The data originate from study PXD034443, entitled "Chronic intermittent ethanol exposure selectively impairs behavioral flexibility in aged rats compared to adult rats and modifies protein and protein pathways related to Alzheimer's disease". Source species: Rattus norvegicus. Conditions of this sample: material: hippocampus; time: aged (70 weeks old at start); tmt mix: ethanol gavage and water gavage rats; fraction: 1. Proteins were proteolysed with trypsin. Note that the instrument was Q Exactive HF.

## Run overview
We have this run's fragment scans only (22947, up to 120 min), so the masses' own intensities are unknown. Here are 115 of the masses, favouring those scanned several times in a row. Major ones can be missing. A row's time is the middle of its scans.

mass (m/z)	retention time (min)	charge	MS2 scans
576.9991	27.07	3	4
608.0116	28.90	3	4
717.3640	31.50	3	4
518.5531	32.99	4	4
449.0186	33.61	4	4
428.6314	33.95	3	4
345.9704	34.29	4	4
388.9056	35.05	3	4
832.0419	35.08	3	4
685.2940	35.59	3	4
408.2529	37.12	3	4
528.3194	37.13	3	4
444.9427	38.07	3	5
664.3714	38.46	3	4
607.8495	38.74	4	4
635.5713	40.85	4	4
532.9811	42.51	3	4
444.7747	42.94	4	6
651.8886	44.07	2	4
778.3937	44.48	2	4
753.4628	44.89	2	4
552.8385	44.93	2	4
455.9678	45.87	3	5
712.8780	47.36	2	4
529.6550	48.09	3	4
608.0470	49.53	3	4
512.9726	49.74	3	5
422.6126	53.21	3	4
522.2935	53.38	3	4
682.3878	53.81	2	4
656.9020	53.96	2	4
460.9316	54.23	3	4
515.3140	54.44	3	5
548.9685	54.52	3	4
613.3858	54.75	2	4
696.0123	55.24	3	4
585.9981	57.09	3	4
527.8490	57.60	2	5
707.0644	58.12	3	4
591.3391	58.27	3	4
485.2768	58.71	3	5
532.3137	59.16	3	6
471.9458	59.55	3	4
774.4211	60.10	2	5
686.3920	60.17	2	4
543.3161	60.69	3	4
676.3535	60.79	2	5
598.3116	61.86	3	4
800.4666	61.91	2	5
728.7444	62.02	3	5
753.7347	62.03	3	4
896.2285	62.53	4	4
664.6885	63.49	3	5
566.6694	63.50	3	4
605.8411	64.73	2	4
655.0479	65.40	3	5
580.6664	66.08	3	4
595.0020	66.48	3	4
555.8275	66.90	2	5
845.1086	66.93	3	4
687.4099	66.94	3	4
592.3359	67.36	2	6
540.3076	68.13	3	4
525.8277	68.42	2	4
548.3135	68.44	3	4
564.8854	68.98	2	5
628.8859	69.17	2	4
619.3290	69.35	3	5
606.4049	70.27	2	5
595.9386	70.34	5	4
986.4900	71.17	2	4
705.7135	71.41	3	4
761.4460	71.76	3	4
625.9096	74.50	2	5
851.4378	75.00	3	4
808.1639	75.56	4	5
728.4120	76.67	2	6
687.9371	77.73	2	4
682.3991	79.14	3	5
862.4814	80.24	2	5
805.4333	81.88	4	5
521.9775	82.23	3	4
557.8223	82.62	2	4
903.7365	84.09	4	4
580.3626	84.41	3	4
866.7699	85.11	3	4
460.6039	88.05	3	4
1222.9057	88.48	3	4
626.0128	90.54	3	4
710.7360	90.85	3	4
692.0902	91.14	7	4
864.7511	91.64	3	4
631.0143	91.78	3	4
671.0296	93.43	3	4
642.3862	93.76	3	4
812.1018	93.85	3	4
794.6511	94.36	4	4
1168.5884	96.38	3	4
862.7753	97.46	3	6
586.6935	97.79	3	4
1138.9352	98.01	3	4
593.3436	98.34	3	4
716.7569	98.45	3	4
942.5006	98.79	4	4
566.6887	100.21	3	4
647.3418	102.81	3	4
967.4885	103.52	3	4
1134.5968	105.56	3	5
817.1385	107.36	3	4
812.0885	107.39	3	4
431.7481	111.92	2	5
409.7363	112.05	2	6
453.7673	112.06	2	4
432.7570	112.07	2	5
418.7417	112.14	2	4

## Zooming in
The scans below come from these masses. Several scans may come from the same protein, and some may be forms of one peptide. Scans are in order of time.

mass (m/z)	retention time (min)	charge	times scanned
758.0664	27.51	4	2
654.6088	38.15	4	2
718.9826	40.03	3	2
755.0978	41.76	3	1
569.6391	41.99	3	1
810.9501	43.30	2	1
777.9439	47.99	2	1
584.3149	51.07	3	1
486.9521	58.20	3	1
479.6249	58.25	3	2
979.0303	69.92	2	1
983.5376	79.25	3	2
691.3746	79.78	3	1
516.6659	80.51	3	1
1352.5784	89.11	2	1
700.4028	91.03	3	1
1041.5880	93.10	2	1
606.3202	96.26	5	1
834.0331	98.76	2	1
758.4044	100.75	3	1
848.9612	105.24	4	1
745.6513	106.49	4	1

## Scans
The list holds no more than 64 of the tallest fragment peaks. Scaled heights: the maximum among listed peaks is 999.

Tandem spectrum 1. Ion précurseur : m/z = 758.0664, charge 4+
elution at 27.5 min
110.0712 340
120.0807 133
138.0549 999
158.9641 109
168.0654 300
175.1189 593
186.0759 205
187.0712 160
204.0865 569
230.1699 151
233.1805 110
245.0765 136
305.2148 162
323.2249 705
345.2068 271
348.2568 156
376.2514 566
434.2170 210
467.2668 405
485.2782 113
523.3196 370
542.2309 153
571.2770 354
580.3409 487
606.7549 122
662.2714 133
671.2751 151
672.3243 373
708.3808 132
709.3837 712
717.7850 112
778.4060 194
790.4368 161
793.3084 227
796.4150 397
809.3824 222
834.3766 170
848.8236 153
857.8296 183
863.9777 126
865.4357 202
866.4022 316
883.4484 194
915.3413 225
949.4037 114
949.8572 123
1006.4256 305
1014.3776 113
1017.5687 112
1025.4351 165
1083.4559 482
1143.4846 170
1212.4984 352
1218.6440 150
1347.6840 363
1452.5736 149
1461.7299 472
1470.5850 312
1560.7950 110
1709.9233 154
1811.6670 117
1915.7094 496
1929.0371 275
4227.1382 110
Peak annotations: 175.1189 -> y1+ +R; 434.2170 -> y3+ +C[Carbamidomethyl]V; 571.2770 -> y4+ +H; 672.3243 -> y5+ +T; 809.3824 -> y6+ +H; 866.4022 -> y7+ +G; 1083.4559 -> y9+ +GC[Carbamidomethyl]; 542.2309 -> y9++; 1212.4984 -> y10+ +E; 606.7549 -> y10++; 671.2751 -> y11++ +E; 1470.5850 -> y12+ +E; 793.3084 -> y13++ +D; 857.8296 -> y14++ +E; 915.3413 -> y15++ +D; 376.2514 -> b1+ +[TMTpro]-A; 523.3196 -> b2+ +F; 580.3409 -> b3+ +G; 709.3837 -> b4+ +E; 796.4150 -> b5+ +S; 883.4484 -> b6+ +S; 662.2714 -> y11-H2O++; 1452.5736 -> y12-H2O+; 848.8236 -> y14-H2O++; 1811.6670 -> y15-H2O+; 949.8572 -> y16-H2O++; 1014.3776 -> y17-H2O++; 778.4060 -> b5-H2O+; 865.4357 -> b6-H2O+; 348.2568 -> a1+; 187.0712 -> internal GE; 245.0765 -> internal DE; 110.0712 -> Imm-H; 120.0807 -> Imm-F; 305.2148 -> intact tag
Putative IDs: {"[TMTpro]-AFGESSTESDEDEEEGC[Carbamidomethyl]GHTHC[Carbamidomethyl]VR": 0.99}

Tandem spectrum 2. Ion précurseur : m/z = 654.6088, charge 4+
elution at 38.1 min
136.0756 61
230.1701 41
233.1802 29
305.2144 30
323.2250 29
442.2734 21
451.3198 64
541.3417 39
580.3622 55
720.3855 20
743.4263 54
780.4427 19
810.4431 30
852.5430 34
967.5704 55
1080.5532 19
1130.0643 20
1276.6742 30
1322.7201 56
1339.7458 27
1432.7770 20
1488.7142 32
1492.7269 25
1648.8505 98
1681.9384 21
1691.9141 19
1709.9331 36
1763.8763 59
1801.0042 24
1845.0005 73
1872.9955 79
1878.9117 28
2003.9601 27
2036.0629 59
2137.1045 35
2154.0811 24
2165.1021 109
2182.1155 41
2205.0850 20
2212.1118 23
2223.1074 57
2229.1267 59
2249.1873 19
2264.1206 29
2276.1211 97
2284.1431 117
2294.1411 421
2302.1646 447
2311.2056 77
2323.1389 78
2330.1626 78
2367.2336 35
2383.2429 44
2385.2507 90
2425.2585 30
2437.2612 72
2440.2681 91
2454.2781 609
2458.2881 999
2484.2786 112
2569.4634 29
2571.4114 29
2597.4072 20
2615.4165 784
Peak annotations: 451.3198 -> y1+ +K[TMTpro]; 580.3622 -> y2+ +E; 743.4263 -> y3+ +Y; 1080.5532 -> y6+ +SSY; 1276.6742 -> y8+ +PV; 1432.7770 -> y9+ +R; 1648.8505 -> y11+ +SE; 1763.8763 -> y12+ +D; 1878.9117 -> y13+ +D; 852.5430 -> b2+ +[TMTpro]-K[TMTpro]D; 967.5704 -> b3+ +D; 1339.7458 -> b6+ +SER; 1709.9331 -> b10+; 1872.9955 -> b11+ +Y; 2036.0629 -> b12+ +Y; 2165.1021 -> b13+ +E; 1322.7201 -> b6-NH3+; 1691.9141 -> b10-H2O+; 1681.9384 -> a10+; 1845.0005 -> a11+; 2137.1045 -> a13+; 2615.4165 -> parent+; 136.0756 -> Imm-Y; 305.2144 -> intact tag
Putative IDs: {"[TMTpro]-K[TMTpro]DDSERPVSSYYEK[TMTpro]": 0.99}

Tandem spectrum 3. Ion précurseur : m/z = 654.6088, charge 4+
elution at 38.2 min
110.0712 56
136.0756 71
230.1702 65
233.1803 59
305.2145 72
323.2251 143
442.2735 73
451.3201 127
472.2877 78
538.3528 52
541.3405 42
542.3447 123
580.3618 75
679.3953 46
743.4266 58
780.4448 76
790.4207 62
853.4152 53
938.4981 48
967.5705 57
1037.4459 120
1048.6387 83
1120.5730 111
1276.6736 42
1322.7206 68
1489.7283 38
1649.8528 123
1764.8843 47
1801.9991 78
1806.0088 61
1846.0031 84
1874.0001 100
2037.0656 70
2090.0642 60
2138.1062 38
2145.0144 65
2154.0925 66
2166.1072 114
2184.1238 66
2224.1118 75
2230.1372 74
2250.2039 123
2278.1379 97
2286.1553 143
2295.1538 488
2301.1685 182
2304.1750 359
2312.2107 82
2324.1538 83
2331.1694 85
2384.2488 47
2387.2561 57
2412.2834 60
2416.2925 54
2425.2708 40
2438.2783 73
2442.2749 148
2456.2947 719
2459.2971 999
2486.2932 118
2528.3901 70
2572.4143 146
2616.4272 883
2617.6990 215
Same precursor as scan 2 and at about the same time. Recurring here: scan 2's b3+, y1+, y2+, y3+ and y8+.
Peak annotations: 451.3201 -> y1+ +K[TMTpro]; 580.3618 -> y2+ +E; 743.4266 -> y3+ +Y; 1276.6736 -> y8+; 967.5705 -> b3+ +[TMTpro]-K[TMTpro]DD; 1322.7206 -> b6-NH3+; 136.0756 -> Imm-Y; 305.2145 -> intact tag
Putative IDs: {"[TMTpro]-K[TMTpro]DDSERPVSSYYEK[TMTpro]": 0.90}

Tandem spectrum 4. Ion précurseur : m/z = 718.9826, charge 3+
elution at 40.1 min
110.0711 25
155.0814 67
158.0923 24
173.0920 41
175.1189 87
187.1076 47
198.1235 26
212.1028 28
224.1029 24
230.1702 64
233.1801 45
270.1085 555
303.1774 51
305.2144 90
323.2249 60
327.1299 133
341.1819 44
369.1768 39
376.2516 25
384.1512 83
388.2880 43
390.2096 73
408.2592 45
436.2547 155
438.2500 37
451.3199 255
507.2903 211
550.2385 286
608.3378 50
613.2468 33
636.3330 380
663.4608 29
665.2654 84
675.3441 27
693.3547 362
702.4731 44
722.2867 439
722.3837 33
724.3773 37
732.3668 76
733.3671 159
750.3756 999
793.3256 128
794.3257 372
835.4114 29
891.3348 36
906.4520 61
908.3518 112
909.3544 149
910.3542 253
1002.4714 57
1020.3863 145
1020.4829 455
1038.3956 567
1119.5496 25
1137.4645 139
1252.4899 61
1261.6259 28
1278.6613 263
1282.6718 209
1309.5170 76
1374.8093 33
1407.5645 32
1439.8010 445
Peak annotations: 175.1189 -> y1+ +R; 303.1774 -> y3+ +GA; 390.2096 -> y4+ +S; 550.2385 -> y5+ +C[Carbamidomethyl]; 665.2654 -> y6+ +D; 722.2867 -> y7+ +G; 793.3256 -> y8+ +A; 908.3518 -> y9+ +D; 436.2547 -> b1+ +[TMTpro]-M; 507.2903 -> b2+ +A; 636.3330 -> b3+ +E; 693.3547 -> b4+ +G; 750.3756 -> b5+ +G; 158.0923 -> y1-NH3+; 675.3441 -> b4-H2O+; 732.3668 -> b5-H2O+; 408.2592 -> a1+; 608.3378 -> a3+; 722.3837 -> a5+; 155.0814 -> internal GP; 212.1028 -> internal GGP; 270.1085 -> internal PGD; 327.1299 -> internal GPGD; 369.1768 -> internal PGDV; 613.2468 -> internal PGDVED; 305.2144 -> intact tag
Putative IDs: {"[TMTpro]-MAEGGPGDVEDAGDC[Carbamidomethyl]SGAR": 0.99}

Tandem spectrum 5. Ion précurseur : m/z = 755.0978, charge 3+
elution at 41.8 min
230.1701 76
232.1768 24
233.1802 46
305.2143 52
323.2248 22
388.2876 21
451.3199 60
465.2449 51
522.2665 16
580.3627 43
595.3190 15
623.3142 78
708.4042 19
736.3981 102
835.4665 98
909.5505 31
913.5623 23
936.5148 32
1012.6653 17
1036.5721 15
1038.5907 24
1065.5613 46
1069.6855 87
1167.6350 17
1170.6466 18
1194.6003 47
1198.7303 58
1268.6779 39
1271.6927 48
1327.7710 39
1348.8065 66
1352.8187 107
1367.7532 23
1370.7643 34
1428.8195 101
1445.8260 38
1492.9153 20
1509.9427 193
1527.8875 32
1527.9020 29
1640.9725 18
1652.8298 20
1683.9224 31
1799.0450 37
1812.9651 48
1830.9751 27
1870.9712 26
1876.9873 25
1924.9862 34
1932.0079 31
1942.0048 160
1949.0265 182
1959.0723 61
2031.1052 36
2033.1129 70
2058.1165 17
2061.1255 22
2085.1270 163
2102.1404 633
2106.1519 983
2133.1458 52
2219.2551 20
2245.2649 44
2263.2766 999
Peak annotations: 451.3199 -> y1+ +K[TMTpro]; 580.3627 -> y2+ +E; 1012.6653 -> y3+ +K[TMTpro]; 1069.6855 -> y4+ +G; 1198.7303 -> y5+ +E; 1327.7710 -> y6+ +E; 1428.8195 -> y7+ +T; 1527.8875 -> y8+ +V; 1640.9725 -> y9+ +I; 1799.0450 -> y11+ +GT; 465.2449 -> b1+ +[TMTpro]-C[Carbamidomethyl]; 522.2665 -> b2+ +G; 623.3142 -> b3+ +T; 736.3981 -> b4+ +I; 835.4665 -> b5+ +V; 936.5148 -> b6+ +T; 1065.5613 -> b7+ +E; 1194.6003 -> b8+ +E; 1683.9224 -> b10+ +GK[TMTpro]; 1812.9651 -> b11+ +E; 595.3190 -> a3+; 708.4042 -> a4+; 2263.2766 -> parent+; 305.2143 -> intact tag
Putative IDs: {"[TMTpro]-C[Carbamidomethyl]GTIVTEEGK[TMTpro]EK[TMTpro]": 0.99}

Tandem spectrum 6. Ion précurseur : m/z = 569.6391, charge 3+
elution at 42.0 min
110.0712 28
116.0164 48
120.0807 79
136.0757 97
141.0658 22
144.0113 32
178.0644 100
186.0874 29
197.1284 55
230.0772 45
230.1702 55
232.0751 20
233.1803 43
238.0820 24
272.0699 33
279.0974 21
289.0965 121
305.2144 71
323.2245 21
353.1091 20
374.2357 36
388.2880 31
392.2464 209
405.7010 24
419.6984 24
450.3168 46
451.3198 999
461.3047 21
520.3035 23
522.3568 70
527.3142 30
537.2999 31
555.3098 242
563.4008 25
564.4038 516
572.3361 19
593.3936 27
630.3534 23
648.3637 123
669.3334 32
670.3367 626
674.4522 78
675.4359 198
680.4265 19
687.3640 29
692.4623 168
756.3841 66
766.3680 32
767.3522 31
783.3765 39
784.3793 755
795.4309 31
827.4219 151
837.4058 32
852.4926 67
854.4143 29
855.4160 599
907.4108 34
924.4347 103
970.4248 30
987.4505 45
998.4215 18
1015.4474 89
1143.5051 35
Peak annotations: 451.3198 -> y1+ +K[TMTpro]; 564.4038 -> y2+ +I; 692.4623 -> y3+ +Q; 852.4926 -> y4+ +C[Carbamidomethyl]; 392.2464 -> b1+ +[TMTpro]-S; 555.3098 -> b2+ +Y; 670.3367 -> b3+ +D; 784.3793 -> b4+ +N; 855.4160 -> b5+ +A; 1015.4474 -> b6+ +C[Carbamidomethyl]; 1143.5051 -> b7+ +Q; 674.4522 -> y3-H2O+; 675.4359 -> y3-NH3+; 537.2999 -> b2-H2O+; 766.3680 -> b4-H2O+; 767.3522 -> b4-NH3+; 837.4058 -> b5-H2O+; 998.4215 -> b6-NH3+; 527.3142 -> a2+; 756.3841 -> a4+; 827.4219 -> a5+; 987.4505 -> a6+; 186.0874 -> internal NA; 230.0772 -> internal DN; 232.0751 -> internal AC[Carbamidomethyl]; 279.0974 -> internal YD; 289.0965 -> internal C[Carbamidomethyl]Q; 136.0757 -> Imm-Y; 305.2144 -> intact tag
Putative IDs: {"[TMTpro]-SYDNAC[Carbamidomethyl]QIK[TMTpro]": 0.99}

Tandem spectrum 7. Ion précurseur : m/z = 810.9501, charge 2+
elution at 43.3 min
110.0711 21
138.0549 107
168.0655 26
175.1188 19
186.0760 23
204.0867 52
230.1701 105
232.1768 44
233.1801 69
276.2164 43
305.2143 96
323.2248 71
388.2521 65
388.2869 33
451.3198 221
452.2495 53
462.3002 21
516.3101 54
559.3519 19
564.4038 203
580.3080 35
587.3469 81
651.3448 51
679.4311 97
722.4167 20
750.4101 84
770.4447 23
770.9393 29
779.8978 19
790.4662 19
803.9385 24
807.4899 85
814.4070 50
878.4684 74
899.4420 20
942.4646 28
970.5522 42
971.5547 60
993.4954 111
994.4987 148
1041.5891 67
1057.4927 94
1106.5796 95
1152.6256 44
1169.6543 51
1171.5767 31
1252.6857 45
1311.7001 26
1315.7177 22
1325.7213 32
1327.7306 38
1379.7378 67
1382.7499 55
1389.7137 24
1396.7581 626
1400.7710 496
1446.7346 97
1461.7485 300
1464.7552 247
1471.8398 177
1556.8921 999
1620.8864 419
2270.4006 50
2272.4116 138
Peak annotations: 451.3198 -> y1+ +K[TMTpro]; 564.4038 -> y2+ +I; 679.4311 -> y3+ +D; 807.4899 -> y4+ +Q; 970.5522 -> y5+ +Y; 1041.5891 -> y6+ +A; 1169.6543 -> y7+ +Q; 452.2495 -> b1+ +[TMTpro]-M[Oxidation]; 580.3080 -> b2+ +Q; 651.3448 -> b3+ +A; 814.4070 -> b4+ +Y; 942.4646 -> b5+ +Q; 1057.4927 -> b6+ +D; 790.4662 -> y4-NH3+; 1152.6256 -> y7-NH3+; 516.3101 -> b2-CH4SO+; 587.3469 -> b3-CH4SO+; 750.4101 -> b4-CH4SO+; 878.4684 -> b5-CH4SO+; 993.4954 -> b6-CH4SO+; 1106.5796 -> b7-CH4SO+; 1620.8864 -> parent+; 305.2143 -> intact tag
Putative IDs: {"[TMTpro]-M[Oxidation]QAYQDIK[TMTpro]": 0.99}

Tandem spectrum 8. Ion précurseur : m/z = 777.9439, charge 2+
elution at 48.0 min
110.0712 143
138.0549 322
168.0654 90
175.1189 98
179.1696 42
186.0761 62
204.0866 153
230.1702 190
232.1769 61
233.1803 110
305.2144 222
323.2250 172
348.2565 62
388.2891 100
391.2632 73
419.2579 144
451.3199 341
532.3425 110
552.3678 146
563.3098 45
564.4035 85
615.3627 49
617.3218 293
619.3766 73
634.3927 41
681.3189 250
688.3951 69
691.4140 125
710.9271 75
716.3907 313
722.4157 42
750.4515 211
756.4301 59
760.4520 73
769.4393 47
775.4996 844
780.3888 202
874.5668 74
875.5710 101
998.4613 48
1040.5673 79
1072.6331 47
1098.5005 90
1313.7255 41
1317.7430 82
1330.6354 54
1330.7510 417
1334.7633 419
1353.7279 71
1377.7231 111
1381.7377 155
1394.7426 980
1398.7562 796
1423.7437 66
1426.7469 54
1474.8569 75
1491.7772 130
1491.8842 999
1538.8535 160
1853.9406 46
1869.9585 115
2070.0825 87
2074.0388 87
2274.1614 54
Peak annotations: 451.3199 -> y1+ +K[TMTpro]; 564.4035 -> y2+ +I; 775.4996 -> y4+ +PN; 874.5668 -> y5+ +V; 419.2579 -> b1+ +[TMTpro]-N; 681.3189 -> b3+ +M[Oxidation]D; 780.3888 -> b4+ +V; 1072.6331 -> y7-CH4SO+; 617.3218 -> b3-CH4SO+; 716.3907 -> b4-CH4SO+; 1040.5673 -> b7-CH4SO+; 391.2632 -> a1+; 305.2144 -> intact tag
Putative IDs: {"[TMTpro]-NM[Oxidation]DVPNIK[TMTpro]": 0.99}

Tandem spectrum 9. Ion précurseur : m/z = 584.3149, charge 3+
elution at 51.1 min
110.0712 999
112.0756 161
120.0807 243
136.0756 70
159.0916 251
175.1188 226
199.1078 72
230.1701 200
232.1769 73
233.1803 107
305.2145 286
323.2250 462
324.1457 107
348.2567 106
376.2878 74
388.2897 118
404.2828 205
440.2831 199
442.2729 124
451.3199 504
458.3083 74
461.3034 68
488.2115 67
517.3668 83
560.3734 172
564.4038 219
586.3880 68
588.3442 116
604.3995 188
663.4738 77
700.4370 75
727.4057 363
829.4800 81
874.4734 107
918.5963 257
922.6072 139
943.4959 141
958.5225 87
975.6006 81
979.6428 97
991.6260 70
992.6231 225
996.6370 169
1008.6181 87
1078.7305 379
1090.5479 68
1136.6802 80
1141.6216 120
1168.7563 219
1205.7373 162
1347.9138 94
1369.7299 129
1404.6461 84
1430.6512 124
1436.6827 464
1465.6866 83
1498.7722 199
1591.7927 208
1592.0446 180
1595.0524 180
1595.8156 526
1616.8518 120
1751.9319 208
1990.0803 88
Peak annotations: none
Putative IDs: unidentified

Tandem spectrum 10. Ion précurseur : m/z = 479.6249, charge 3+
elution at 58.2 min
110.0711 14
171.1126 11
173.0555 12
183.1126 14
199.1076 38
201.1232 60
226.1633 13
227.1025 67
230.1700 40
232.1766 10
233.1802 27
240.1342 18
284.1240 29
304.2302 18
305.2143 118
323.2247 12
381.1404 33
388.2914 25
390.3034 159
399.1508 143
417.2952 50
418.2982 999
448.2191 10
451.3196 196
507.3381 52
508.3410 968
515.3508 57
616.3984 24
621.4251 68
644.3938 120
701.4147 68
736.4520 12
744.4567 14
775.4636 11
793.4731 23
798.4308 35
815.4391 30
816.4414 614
Peak annotations: 451.3196 -> y1+ +K[TMTpro]; 226.1633 -> y1++; 508.3410 -> y2+ +G; 621.4251 -> y3+ +L; 736.4520 -> y4+ +D; 793.4731 -> y5+ +G; 418.2982 -> b1+ +[TMTpro]-L; 515.3508 -> b2+ +P; 644.3938 -> b3+ +E; 701.4147 -> b4+ +G; 816.4414 -> b5+ +D; 775.4636 -> y5-H2O+; 798.4308 -> b5-H2O+; 390.3034 -> a1+; 616.3984 -> a3+; 171.1126 -> internal LG; 173.0555 -> internal GD; 199.1076 -> internal PE-CO; 227.1025 -> internal PE; 284.1240 -> internal PEG; 399.1508 -> internal PEGD; 305.2143 -> intact tag
Putative IDs: {"[TMTpro]-LPEGDLGK[TMTpro]": 0.99}

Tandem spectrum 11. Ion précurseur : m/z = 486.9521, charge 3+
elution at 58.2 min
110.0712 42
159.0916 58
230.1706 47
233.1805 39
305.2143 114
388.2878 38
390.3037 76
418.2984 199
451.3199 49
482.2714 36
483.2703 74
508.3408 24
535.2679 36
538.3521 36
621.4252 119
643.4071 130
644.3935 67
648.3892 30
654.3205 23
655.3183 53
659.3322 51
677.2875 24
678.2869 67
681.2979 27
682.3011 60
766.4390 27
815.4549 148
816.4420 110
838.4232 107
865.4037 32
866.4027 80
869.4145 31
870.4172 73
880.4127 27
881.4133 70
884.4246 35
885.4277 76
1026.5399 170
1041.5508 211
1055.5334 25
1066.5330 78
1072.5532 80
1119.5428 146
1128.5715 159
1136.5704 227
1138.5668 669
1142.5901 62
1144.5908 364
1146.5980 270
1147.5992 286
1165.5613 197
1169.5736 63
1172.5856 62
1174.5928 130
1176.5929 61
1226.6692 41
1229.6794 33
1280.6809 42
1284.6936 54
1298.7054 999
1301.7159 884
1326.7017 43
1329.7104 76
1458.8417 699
Peak annotations: 451.3199 -> y1+ +K[TMTpro]; 508.3408 -> y2+ +G; 621.4252 -> y3+ +L; 815.4549 -> y5+ +GD[Cation:Na]; 1041.5508 -> y7+ +PE; 418.2984 -> b1+ +[TMTpro]-L; 644.3935 -> b3+ +PE; 838.4232 -> b5+ +GD[Cation:Na]; 390.3037 -> a1+; 1458.8417 -> parent+; 305.2143 -> intact tag
Putative IDs: {"[TMTpro]-LPEGDLGK[TMTpro] + a sodium ion in place of a proton (+21.982 Da) (site open)": 0.40}

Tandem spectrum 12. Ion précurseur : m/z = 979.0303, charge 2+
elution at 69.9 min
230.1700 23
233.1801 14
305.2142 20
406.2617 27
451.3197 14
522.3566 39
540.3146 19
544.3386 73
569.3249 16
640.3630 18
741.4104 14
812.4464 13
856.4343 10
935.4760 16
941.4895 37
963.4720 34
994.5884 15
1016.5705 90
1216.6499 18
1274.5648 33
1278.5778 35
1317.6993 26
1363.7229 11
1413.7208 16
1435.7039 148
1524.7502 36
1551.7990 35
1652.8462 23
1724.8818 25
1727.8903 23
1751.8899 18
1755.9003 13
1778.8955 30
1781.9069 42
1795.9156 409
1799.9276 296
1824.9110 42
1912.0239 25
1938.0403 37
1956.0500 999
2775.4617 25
Peak annotations: none
Putative IDs: not identified

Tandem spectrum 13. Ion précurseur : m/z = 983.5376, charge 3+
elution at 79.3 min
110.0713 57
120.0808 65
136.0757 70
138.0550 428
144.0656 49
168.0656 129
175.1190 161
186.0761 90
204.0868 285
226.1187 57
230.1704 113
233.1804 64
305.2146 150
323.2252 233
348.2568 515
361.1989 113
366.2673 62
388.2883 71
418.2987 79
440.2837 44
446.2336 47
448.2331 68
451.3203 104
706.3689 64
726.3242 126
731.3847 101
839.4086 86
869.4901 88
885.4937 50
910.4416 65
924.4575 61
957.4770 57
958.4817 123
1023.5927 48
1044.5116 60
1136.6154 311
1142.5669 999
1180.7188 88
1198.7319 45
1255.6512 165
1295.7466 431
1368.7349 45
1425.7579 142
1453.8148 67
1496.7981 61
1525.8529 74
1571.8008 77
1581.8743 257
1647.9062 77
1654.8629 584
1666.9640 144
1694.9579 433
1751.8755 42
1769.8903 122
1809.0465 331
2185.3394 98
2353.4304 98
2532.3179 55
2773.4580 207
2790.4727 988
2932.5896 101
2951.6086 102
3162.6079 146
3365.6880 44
Peak annotations: 175.1190 -> y1+ +R; 361.1989 -> y2+ +W; 731.3847 -> y5+ +LQE; 957.4770 -> y7+ +PE; 1044.5116 -> y8+ +S; 418.2987 -> b1+ +[TMTpro]-L; 1180.7188 -> b5+; 1295.7466 -> b6+ +N[Deamidated]; 1453.8148 -> b8+ +GT; 1581.8743 -> b10+ +AG; 1694.9579 -> b11+ +L; 1751.8755 -> y16-NH3+; 1666.9640 -> a11+; 305.2146 -> intact tag
Putative IDs: {"[TMTpro]-LENSK[TMTpro]N[Deamidated]GTAGLIPSPELQEWR": 0.35}

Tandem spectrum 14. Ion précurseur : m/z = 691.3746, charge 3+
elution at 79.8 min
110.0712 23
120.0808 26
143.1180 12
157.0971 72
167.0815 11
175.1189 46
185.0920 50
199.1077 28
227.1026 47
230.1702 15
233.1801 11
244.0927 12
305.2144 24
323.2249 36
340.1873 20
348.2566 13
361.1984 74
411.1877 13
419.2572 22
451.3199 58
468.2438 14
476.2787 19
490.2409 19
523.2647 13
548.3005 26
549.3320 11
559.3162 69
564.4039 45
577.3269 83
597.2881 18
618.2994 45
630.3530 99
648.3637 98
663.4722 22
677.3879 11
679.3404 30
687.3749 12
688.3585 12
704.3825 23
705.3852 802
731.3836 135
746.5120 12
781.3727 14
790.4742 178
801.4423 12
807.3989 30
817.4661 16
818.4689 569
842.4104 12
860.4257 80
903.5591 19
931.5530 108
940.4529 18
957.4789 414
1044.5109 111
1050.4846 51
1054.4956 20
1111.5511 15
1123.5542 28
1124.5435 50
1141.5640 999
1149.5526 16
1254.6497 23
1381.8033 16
Peak annotations: 175.1189 -> y1+ +R; 361.1984 -> y2+ +W; 490.2409 -> y3+ +E; 618.2994 -> y4+ +Q; 731.3836 -> y5+ +L; 860.4257 -> y6+ +E; 957.4789 -> y7+ +P; 1044.5109 -> y8+ +S; 1141.5640 -> y9+ +P; 1254.6497 -> y10+ +I; 419.2572 -> b1+ +[TMTpro]-N; 476.2787 -> b2+ +G; 577.3269 -> b3+ +T; 648.3637 -> b4+ +A; 705.3852 -> b5+ +G; 818.4689 -> b6+ +L; 931.5530 -> b7+ +I; 842.4104 -> y6-H2O+; 940.4529 -> y7-NH3+; 1123.5542 -> y9-H2O+; 1124.5435 -> y9-NH3+; 559.3162 -> b3-H2O+; 630.3530 -> b4-H2O+; 687.3749 -> b5-H2O+; 688.3585 -> b5-NH3+; 801.4423 -> b6-NH3+; 549.3320 -> a3+; 677.3879 -> a5+; 790.4742 -> a6+; 903.5591 -> a7+; 157.0971 -> internal PS-CO; 167.0815 -> internal PS-H2O; 185.0920 -> internal PS; 199.1077 -> internal PE-CO; 227.1026 -> internal PE; 340.1873 -> internal PEL; 411.1877 -> internal PSPE; 468.2438 -> internal PELQ; 597.2881 -> internal PELQE; 305.2144 -> intact tag
Putative IDs: {"[TMTpro]-NGTAGLIPSPELQEWR": 0.99}

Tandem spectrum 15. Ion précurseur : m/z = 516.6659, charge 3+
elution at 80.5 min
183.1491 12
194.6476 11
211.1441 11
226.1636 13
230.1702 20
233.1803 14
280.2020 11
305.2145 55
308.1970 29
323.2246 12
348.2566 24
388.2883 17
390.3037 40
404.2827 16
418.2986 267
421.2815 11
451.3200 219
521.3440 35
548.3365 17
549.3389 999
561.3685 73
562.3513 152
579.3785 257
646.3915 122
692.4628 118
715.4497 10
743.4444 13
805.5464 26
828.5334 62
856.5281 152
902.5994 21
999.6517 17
Peak annotations: 451.3200 -> y1+ +K[TMTpro]; 226.1636 -> y1++; 579.3785 -> y2+ +Q; 692.4628 -> y3+ +I; 805.5464 -> y4+ +L; 902.5994 -> y5+ +P; 999.6517 -> y6+ +P; 418.2986 -> b1+ +[TMTpro]-L; 549.3389 -> b2+ +M; 646.3915 -> b3+ +P; 743.4444 -> b4+ +P; 856.5281 -> b5+ +L; 561.3685 -> y2-H2O+; 562.3513 -> y2-NH3+; 390.3037 -> a1+; 521.3440 -> a2+; 715.4497 -> a4+; 828.5334 -> a5+; 183.1491 -> internal PL-CO; 211.1441 -> internal PL; 308.1970 -> internal PPL; 421.2815 -> internal PPLI; 305.2145 -> intact tag
Putative IDs: {"[TMTpro]-LMPPLIQK[TMTpro]": 0.99}

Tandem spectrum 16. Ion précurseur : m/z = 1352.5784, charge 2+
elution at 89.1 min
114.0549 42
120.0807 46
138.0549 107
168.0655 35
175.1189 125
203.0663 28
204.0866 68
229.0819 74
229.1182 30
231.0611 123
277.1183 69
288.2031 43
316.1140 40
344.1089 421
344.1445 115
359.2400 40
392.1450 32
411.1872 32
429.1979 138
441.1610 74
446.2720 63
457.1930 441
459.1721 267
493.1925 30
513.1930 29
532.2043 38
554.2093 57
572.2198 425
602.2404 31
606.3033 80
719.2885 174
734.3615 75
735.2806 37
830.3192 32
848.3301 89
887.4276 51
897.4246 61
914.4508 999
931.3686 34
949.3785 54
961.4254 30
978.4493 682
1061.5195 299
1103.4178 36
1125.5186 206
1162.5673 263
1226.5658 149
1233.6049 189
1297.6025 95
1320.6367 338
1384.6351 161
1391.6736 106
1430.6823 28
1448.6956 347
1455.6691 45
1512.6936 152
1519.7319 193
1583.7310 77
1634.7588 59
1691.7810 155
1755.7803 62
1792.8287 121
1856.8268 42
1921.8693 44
Peak annotations: 175.1189 -> y1+ +R; 288.2031 -> y2+ +L; 359.2400 -> y3+ +A; 446.2720 -> y4+ +S; 606.3033 -> y5+ +C[Carbamidomethyl]; 734.3615 -> y6+ +Q; 978.4493 -> y8+ +PM[Oxidation]; 1125.5186 -> y9+ +F; 1226.5658 -> y10+ +T; 1297.6025 -> y11+ +A; 1384.6351 -> y12+ +S; 1455.6691 -> y13+ +A; 1512.6936 -> y14+ +G; 1583.7310 -> y15+ +A; 1755.7803 -> y17+ +GD; 1856.8268 -> y18+ +T; 114.0549 -> b1+ +[Acetyl]-A; 229.0819 -> b2+ +D; 344.1089 -> b3+ +D; 457.1930 -> b4+ +L; 572.2198 -> b5+ +D; 719.2885 -> b6+ +F; 848.3301 -> b7+ +E; 949.3785 -> b8+ +T; 914.4508 -> y8-CH4SO+; 961.4254 -> y8-NH3+; 1061.5195 -> y9-CH4SO+; 1162.5673 -> y10-CH4SO+; 1233.6049 -> y11-CH4SO+; 1320.6367 -> y12-CH4SO+; 1391.6736 -> y13-CH4SO+; 1448.6956 -> y14-CH4SO+; 1519.7319 -> y15-CH4SO+; 1634.7588 -> y16-CH4SO+; 1691.7810 -> y17-CH4SO+; 1792.8287 -> y18-CH4SO+; 1921.8693 -> y19-CH4SO+; 554.2093 -> b5-H2O+; 830.3192 -> b7-H2O+; 931.3686 -> b8-H2O+; 1103.4178 -> b10-H2O+; 316.1140 -> a3+; 429.1979 -> a4+; 203.0663 -> internal DD-CO; 229.1182 -> internal DL; 231.0611 -> internal DD; 277.1183 -> internal FE; 344.1445 -> internal DDL; 392.1450 -> internal DFE; 459.1721 -> internal DDLD; 493.1925 -> internal DFET; 120.0807 -> Imm-F
Putative IDs: {"[Acetyl]-ADDLDFETGDAGASATFPM[Oxidation]QC[Carbamidomethyl]SALR": 0.99}

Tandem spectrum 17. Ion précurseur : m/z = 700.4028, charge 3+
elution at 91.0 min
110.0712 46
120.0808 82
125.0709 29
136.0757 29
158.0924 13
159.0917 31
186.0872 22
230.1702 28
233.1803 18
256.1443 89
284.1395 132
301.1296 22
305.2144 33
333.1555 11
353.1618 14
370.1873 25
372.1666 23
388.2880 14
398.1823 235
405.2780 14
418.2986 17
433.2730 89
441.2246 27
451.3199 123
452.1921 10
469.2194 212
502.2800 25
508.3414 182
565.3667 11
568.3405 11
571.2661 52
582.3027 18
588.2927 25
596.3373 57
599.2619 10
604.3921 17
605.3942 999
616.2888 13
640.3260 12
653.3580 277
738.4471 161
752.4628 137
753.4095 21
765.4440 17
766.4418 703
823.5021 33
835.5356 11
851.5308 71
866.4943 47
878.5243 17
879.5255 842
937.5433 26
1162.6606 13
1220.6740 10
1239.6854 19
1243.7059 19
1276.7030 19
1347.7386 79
Peak annotations: 451.3199 -> y1+ +K[TMTpro]; 508.3414 -> y2+ +G; 605.3942 -> y3+ +P; 752.4628 -> y4+ +F; 823.5021 -> y5+ +A; 937.5433 -> y6+ +N; 1220.6740 -> y8+ +PW; 433.2730 -> b1+ +[TMTpro]-Q; 596.3373 -> b2+ +Y; 653.3580 -> b3+ +G; 766.4418 -> b4+ +I; 879.5255 -> b5+ +I; 1162.6606 -> b7+ +PW; 1276.7030 -> b8+ +N; 1347.7386 -> b9+ +A; 405.2780 -> a1+; 568.3405 -> a2+; 738.4471 -> a4+; 851.5308 -> a5+; 158.0924 -> internal NA-CO; 186.0872 -> internal NA; 256.1443 -> internal PW-CO; 284.1395 -> internal PW; 301.1296 -> internal WN; 333.1555 -> internal NAF; 372.1666 -> internal WNA; 398.1823 -> internal PWN; 469.2194 -> internal PWNA; 616.2888 -> internal PWNAF; 120.0808 -> Imm-F; 136.0757 -> Imm-Y; 159.0917 -> Imm-W; 305.2144 -> intact tag
Putative IDs: {"[TMTpro]-QYGIIPWNAFPGK[TMTpro]": 0.99}

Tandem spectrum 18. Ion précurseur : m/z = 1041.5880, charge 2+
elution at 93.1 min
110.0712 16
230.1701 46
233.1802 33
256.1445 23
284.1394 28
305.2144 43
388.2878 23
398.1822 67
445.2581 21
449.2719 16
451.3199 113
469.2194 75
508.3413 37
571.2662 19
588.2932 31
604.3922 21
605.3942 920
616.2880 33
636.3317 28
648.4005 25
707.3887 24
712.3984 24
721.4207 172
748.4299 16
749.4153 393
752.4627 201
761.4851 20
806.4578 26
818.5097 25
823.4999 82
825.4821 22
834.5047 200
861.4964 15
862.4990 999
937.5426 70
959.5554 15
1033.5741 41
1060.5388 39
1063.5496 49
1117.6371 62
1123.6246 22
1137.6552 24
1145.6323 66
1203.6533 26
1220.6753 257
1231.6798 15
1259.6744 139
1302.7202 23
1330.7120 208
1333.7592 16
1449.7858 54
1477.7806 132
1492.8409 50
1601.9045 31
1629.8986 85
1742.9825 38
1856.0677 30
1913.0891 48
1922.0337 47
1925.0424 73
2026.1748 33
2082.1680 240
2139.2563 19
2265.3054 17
Relative to scan 17, this peptide measures about 17.03 Da lighter. Shared peaks include scan 17's y1+, y2+, y3+, y4+, y5+, y6+ and y8+. Shifted by that mass: that scan's b3+ to 636.3317, b4+ to 749.4153, b5+ to 862.4990, b7+ to 1145.6323, b8+ to 1259.6744.
Peak annotations: 451.3199 -> y1+ +K[TMTpro]; 508.3413 -> y2+ +G; 605.3942 -> y3+ +P; 752.4627 -> y4+ +F; 823.4999 -> y5+ +A; 937.5426 -> y6+ +N; 1123.6246 -> y7+ +W; 1220.6753 -> y8+ +P; 1333.7592 -> y9+ +I; 636.3317 -> b3+ +[TMTpro]-Q[Ammonia-loss]YG; 749.4153 -> b4+ +I; 862.4990 -> b5+ +I; 959.5554 -> b6+ +P; 1145.6323 -> b7+ +W; 1259.6744 -> b8+ +N; 1330.7120 -> b9+ +A; 1477.7806 -> b10+ +F; 1203.6533 -> y8-NH3+; 721.4207 -> a4+; 834.5047 -> a5+; 1117.6371 -> a7+; 1231.6798 -> a8+; 1302.7202 -> a9+; 1449.7858 -> a10+; 2082.1680 -> parent+; 256.1445 -> internal PW-CO; 284.1394 -> internal PW; 398.1822 -> internal PWN; 469.2194 -> internal PWNA; 616.2880 -> internal PWNAF; 305.2144 -> intact tag
Putative IDs: {"[TMTpro]-Q[Ammonia-loss]YGIIPWNAFPGK[TMTpro]": 0.70}

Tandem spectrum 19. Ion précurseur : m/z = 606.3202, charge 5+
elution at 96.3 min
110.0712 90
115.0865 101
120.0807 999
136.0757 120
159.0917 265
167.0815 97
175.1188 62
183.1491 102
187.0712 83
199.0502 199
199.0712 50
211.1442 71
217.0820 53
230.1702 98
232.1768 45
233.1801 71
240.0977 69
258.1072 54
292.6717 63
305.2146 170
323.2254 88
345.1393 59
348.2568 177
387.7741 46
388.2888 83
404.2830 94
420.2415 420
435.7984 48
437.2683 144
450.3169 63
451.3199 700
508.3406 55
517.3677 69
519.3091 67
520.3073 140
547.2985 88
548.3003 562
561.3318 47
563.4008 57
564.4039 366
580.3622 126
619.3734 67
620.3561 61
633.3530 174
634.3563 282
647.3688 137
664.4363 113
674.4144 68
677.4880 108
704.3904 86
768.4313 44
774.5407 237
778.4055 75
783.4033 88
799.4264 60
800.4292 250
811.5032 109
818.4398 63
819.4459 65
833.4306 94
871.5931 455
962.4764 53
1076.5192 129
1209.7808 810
Peak annotations: 451.3199 -> y1+ +K[TMTpro]; 564.4039 -> y2+ +L; 677.4880 -> y3+ +L; 774.5407 -> y4+ +P; 387.7741 -> y4++; 871.5931 -> y5+ +P; 420.2415 -> b1+ +[TMTpro]-D; 548.3003 -> b2+ +Q; 647.3688 -> b3+ +V; 704.3904 -> b4+ +G; 833.4306 -> b5+ +E; 962.4764 -> b6+ +E; 1076.5192 -> b7+ +N; 520.3073 -> a2+; 619.3734 -> a3+; 183.1491 -> internal PL-CO; 187.0712 -> internal GE; 199.0712 -> internal SE-H2O; 211.1442 -> internal PL; 217.0820 -> internal SE; 240.0977 -> internal EQ-H2O; 258.1072 -> internal EQ; 345.1393 -> internal SEQ; 120.0807 -> Imm-F; 159.0917 -> Imm-W; 305.2146 -> intact tag
Putative IDs: {"[TMTpro]-DQVGEENWQQFSEQFPPLLK[TMTpro]": 0.99}

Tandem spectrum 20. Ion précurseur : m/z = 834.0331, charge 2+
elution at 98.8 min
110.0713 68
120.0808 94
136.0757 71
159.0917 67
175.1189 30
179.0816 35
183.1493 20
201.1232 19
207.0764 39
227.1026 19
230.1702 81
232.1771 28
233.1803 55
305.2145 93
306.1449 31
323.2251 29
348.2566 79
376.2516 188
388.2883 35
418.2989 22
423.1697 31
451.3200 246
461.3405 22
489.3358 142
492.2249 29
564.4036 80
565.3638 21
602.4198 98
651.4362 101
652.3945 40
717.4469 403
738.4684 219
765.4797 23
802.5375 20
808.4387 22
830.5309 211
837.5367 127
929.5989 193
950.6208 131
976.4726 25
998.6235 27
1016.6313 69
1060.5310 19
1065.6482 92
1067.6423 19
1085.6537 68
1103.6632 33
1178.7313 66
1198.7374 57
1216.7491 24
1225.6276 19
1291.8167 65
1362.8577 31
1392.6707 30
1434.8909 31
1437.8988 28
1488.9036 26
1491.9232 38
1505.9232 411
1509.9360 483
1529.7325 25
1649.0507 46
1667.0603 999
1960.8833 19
Peak annotations: 451.3200 -> y1+ +K[TMTpro]; 564.4036 -> y2+ +L; 651.4362 -> y3+ +S; 738.4684 -> y4+ +S; 837.5367 -> y5+ +V; 950.6208 -> y6+ +I; 1065.6482 -> y7+ +D; 1178.7313 -> y8+ +L; 1291.8167 -> y9+ +L; 376.2516 -> b1+ +[TMTpro]-A; 489.3358 -> b2+ +L; 602.4198 -> b3+ +L; 717.4469 -> b4+ +D; 830.5309 -> b5+ +I; 929.5989 -> b6+ +V; 1016.6313 -> b7+ +S; 1103.6632 -> b8+ +S; 1216.7491 -> b9+ +L; 998.6235 -> b7-H2O+; 1085.6537 -> b8-H2O+; 1198.7374 -> b9-H2O+; 348.2566 -> a1+; 461.3405 -> a2+; 802.5375 -> a5+; 1667.0603 -> parent+; 201.1232 -> internal SL; 305.2145 -> intact tag
Putative IDs: {"[TMTpro]-ALLDIVSSLK[TMTpro]": 0.99}

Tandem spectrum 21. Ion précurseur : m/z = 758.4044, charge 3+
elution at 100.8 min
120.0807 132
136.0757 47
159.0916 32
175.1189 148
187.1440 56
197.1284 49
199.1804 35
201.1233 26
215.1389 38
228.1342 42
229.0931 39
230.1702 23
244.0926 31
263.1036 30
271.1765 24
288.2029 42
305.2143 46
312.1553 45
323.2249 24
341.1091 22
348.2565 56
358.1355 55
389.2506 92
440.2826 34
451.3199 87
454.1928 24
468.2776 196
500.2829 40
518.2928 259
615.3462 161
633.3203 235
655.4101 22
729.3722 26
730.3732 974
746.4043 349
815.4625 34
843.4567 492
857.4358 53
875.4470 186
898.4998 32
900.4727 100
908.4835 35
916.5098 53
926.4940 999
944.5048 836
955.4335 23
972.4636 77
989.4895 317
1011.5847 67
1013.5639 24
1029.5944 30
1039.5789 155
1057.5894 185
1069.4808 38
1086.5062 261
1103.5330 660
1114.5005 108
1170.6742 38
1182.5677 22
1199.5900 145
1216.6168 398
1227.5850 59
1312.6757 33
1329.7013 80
Peak annotations: 175.1189 -> y1+ +R; 288.2029 -> y2+ +I; 389.2506 -> y3+ +T; 518.2928 -> y4+ +E; 633.3203 -> y5+ +D; 746.4043 -> y6+ +I; 875.4470 -> y7+ +E; 989.4895 -> y8+ +N; 1103.5330 -> y9+ +N; 1216.6168 -> y10+ +I; 1329.7013 -> y11+ +I; 468.2776 -> b1+ +[TMTpro]-Y; 615.3462 -> b2+ +F; 730.3732 -> b3+ +D; 843.4567 -> b4+ +L; 944.5048 -> b5+ +T; 1057.5894 -> b6+ +I; 1170.6742 -> b7+ +I; 271.1765 -> y2-NH3+; 500.2829 -> y4-H2O+; 729.3722 -> y6-NH3+; 857.4358 -> y7-H2O+; 972.4636 -> y8-NH3+; 1086.5062 -> y9-NH3+; 1199.5900 -> y10-NH3+; 1312.6757 -> y11-NH3+; 926.4940 -> b5-H2O+; 1039.5789 -> b6-H2O+; 440.2826 -> a1+; 815.4625 -> a4+; 916.5098 -> a5+; 1029.5944 -> a6+; 187.1440 -> internal LT-CO; 197.1284 -> internal LT-H2O; 215.1389 -> internal LT; 228.1342 -> internal IN; 229.0931 -> internal NN; 244.0926 -> internal NE; 263.1036 -> internal FD; 358.1355 -> internal NNE; 120.0807 -> Imm-F; 136.0757 -> Imm-Y; 305.2143 -> intact tag
Putative IDs: {"[TMTpro]-YFDLTIINNEIDETIR": 0.99}

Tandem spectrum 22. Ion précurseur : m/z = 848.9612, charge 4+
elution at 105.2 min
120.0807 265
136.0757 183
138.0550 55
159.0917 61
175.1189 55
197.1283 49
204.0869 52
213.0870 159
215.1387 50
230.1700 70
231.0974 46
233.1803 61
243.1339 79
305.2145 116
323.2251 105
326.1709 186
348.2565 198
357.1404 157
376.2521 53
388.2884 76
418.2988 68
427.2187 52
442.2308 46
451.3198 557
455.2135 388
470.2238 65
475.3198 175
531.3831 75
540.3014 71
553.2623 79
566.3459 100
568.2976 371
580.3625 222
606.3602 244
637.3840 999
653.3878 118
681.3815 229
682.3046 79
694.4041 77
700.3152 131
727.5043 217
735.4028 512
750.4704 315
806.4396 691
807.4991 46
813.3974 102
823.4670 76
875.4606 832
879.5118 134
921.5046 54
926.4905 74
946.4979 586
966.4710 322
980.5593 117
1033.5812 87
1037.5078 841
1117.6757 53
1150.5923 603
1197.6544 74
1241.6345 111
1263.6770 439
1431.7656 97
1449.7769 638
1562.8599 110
Peak annotations: 451.3198 -> y1+ +K[TMTpro]; 580.3625 -> y2+ +E; 637.3840 -> y3+ +G; 750.4704 -> y4+ +I; 879.5118 -> y5+ +E; 980.5593 -> y6+ +T; 1449.7769 -> y11+; 1562.8599 -> y12+ +L; 376.2521 -> b1+ +[TMTpro]-A; 475.3198 -> b2+ +V; 606.3602 -> b3+ +M; 735.4028 -> b4+ +E; 806.4396 -> b5+ +A; 966.4710 -> b6+ +C[Carbamidomethyl]; 1037.5078 -> b7+ +A; 1150.5923 -> b8+ +L; 1263.6770 -> b9+ +L; 1431.7656 -> y11-H2O+; 348.2565 -> a1+; 197.1283 -> internal LT-H2O; 213.0870 -> internal PD; 215.1387 -> internal LT; 231.0974 -> internal TE; 243.1339 -> internal LE; 326.1709 -> internal LPD; 357.1404 -> internal PSGD; 455.2135 -> internal PDLE; 470.2238 -> internal PSGDL; 568.2976 -> internal PDLEI; 681.3815 -> internal PDLEIL; 305.2145 -> intact tag
Putative IDs: {"[TMTpro]-AVMEAC[Carbamidomethyl]ALLPDLEILPSGDLTEIGEK[TMTpro]": 0.99}

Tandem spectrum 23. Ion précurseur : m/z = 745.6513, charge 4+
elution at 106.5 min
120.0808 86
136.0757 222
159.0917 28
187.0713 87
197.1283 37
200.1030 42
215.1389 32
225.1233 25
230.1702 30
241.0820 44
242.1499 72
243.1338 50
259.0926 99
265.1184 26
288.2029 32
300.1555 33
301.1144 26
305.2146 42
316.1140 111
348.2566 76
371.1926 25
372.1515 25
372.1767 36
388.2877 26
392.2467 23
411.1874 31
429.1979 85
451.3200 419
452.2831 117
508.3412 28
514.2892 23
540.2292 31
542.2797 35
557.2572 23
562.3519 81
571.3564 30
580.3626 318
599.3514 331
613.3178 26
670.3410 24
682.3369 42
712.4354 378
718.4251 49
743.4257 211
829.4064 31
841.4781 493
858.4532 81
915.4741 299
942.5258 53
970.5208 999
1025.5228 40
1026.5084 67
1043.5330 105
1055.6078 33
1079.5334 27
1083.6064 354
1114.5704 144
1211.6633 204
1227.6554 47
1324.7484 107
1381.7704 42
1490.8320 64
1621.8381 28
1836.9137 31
Peak annotations: 451.3200 -> y1+ +K[TMTpro]; 580.3626 -> y2+ +E; 743.4257 -> y3+ +Y; 858.4532 -> y4+ +D; 915.4741 -> y5+ +G; 1043.5330 -> y6+ +Q; 1114.5704 -> y7+ +A; 1227.6554 -> y8+ +L; 452.2831 -> b1+ +[TMTpro]-F; 599.3514 -> b2+ +F; 712.4354 -> b3+ +L; 841.4781 -> b4+ +E; 970.5208 -> b5+ +E; 1083.6064 -> b6+ +I; 1211.6633 -> b7+ +Q; 1324.7484 -> b8+ +L; 1381.7704 -> b9+ +G; 562.3519 -> y2-H2O+; 1025.5228 -> y6-H2O+; 1026.5084 -> y6-NH3+; 1621.8381 -> b11-H2O+; 571.3564 -> a2+; 942.5258 -> a5+; 1055.6078 -> a6+; 187.0713 -> internal GE; 200.1030 -> internal AQ; 215.1389 -> internal LE-CO; 225.1233 -> internal LE-H2O; 241.0820 -> internal EE-H2O; 242.1499 -> internal IQ; 243.1338 -> internal LE; 259.0926 -> internal EE; 300.1555 -> internal LGE; 301.1144 -> internal QGD; 316.1140 -> internal GEE; 371.1926 -> internal EIQ; 372.1515 -> internal AQGD; 372.1767 -> internal LEE; 429.1979 -> internal LGEE; 120.0808 -> Imm-F; 136.0757 -> Imm-Y; 305.2146 -> intact tag
Putative IDs: {"[TMTpro]-FFLEEIQLGEELLAQGDYEK[TMTpro]": 0.99}

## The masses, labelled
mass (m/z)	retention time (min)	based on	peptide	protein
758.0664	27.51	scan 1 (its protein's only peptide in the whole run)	[TMTpro]-AFGESSTESDEDEEEGC[Carbamidomethyl]GHTHC[Carbamidomethyl]VR	Ppp1r11 (rests on one peptide)
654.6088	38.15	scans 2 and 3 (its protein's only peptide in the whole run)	[TMTpro]-K[TMTpro]DDSERPVSSYYEK[TMTpro]	Ahi1 (rests on one peptide)
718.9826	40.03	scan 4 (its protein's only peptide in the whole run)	[TMTpro]-MAEGGPGDVEDAGDC[Carbamidomethyl]SGAR	Armcx3 (rests on one peptide)
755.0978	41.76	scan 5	[TMTpro]-C[Carbamidomethyl]GTIVTEEGK[TMTpro]EK[TMTpro]	Etf1
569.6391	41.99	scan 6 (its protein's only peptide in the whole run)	[TMTpro]-SYDNAC[Carbamidomethyl]QIK[TMTpro]	Tmeff2 (rests on one peptide)
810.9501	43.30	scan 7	[TMTpro]-M[Oxidation]QAYQDIK[TMTpro]	Gpm6b
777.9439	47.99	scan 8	[TMTpro]-NM[Oxidation]DVPNIK[TMTpro]	Eif5a
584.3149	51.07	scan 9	unlabelled	-
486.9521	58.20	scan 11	[TMTpro]-LPEGDLGK[TMTpro] with a sodium ion in place of a proton (+21.982 Da) (unlocalised) (only a guess)	Eif5a, if the peptide is right
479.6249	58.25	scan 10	[TMTpro]-LPEGDLGK[TMTpro]	Eif5a
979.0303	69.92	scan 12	unlabelled	-
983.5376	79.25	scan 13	[TMTpro]-LENSK[TMTpro]N[Deamidated]GTAGLIPSPELQEWR (only a guess)	Cask, if the peptide is right
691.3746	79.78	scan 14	[TMTpro]-NGTAGLIPSPELQEWR	Cask
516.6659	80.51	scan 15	[TMTpro]-LMPPLIQK[TMTpro]	Tnpo2
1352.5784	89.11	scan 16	[Acetyl]-ADDLDFETGDAGASATFPM[Oxidation]QC[Carbamidomethyl]SALR	Eif5a
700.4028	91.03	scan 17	[TMTpro]-QYGIIPWNAFPGK[TMTpro]	Gpm6b
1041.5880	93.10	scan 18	[TMTpro]-Q[Ammonia-loss]YGIIPWNAFPGK[TMTpro] (uncertain)	Gpm6b, if the peptide is right
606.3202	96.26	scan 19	[TMTpro]-DQVGEENWQQFSEQFPPLLK[TMTpro]	Tnpo2
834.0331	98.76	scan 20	[TMTpro]-ALLDIVSSLK[TMTpro]	Fads2
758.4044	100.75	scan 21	[TMTpro]-YFDLTIINNEIDETIR	Cask
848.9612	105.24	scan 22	[TMTpro]-AVMEAC[Carbamidomethyl]ALLPDLEILPSGDLTEIGEK[TMTpro]	Abcc1
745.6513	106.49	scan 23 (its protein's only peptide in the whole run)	[TMTpro]-FFLEEIQLGEELLAQGDYEK[TMTpro]	Tomm20 (rests on one peptide)

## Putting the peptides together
- Scans 7 and 17: 2 peptides of Glycoprotein m6b (Gpm6b, A0A0G2JZB8). These scans cover residues 231-243 and 299-306 of its 328 residues. Scan 18 may belong here too.
- Scans 8, 10 and 16: 3 peptides of Eukaryotic translation initiation factor 5A-1 (Eif5a, Q3T1J1). These scans cover residues 2-26, 78-85 and 114-121 of its 154 residues. Scan 11 may belong here too.
- Scans 14 and 21: 2 peptides of Peripheral plasma membrane protein CASK (Cask, Q62915). These scans cover residues 654-669 and 872-887 of its 909 residues. Scan 13 may belong here too.
- Scans 15 and 19: 2 peptides of Transportin 2 (Tnpo2, D3ZER6). These scans cover residues 562-569 and 859-878 of its 913 residues.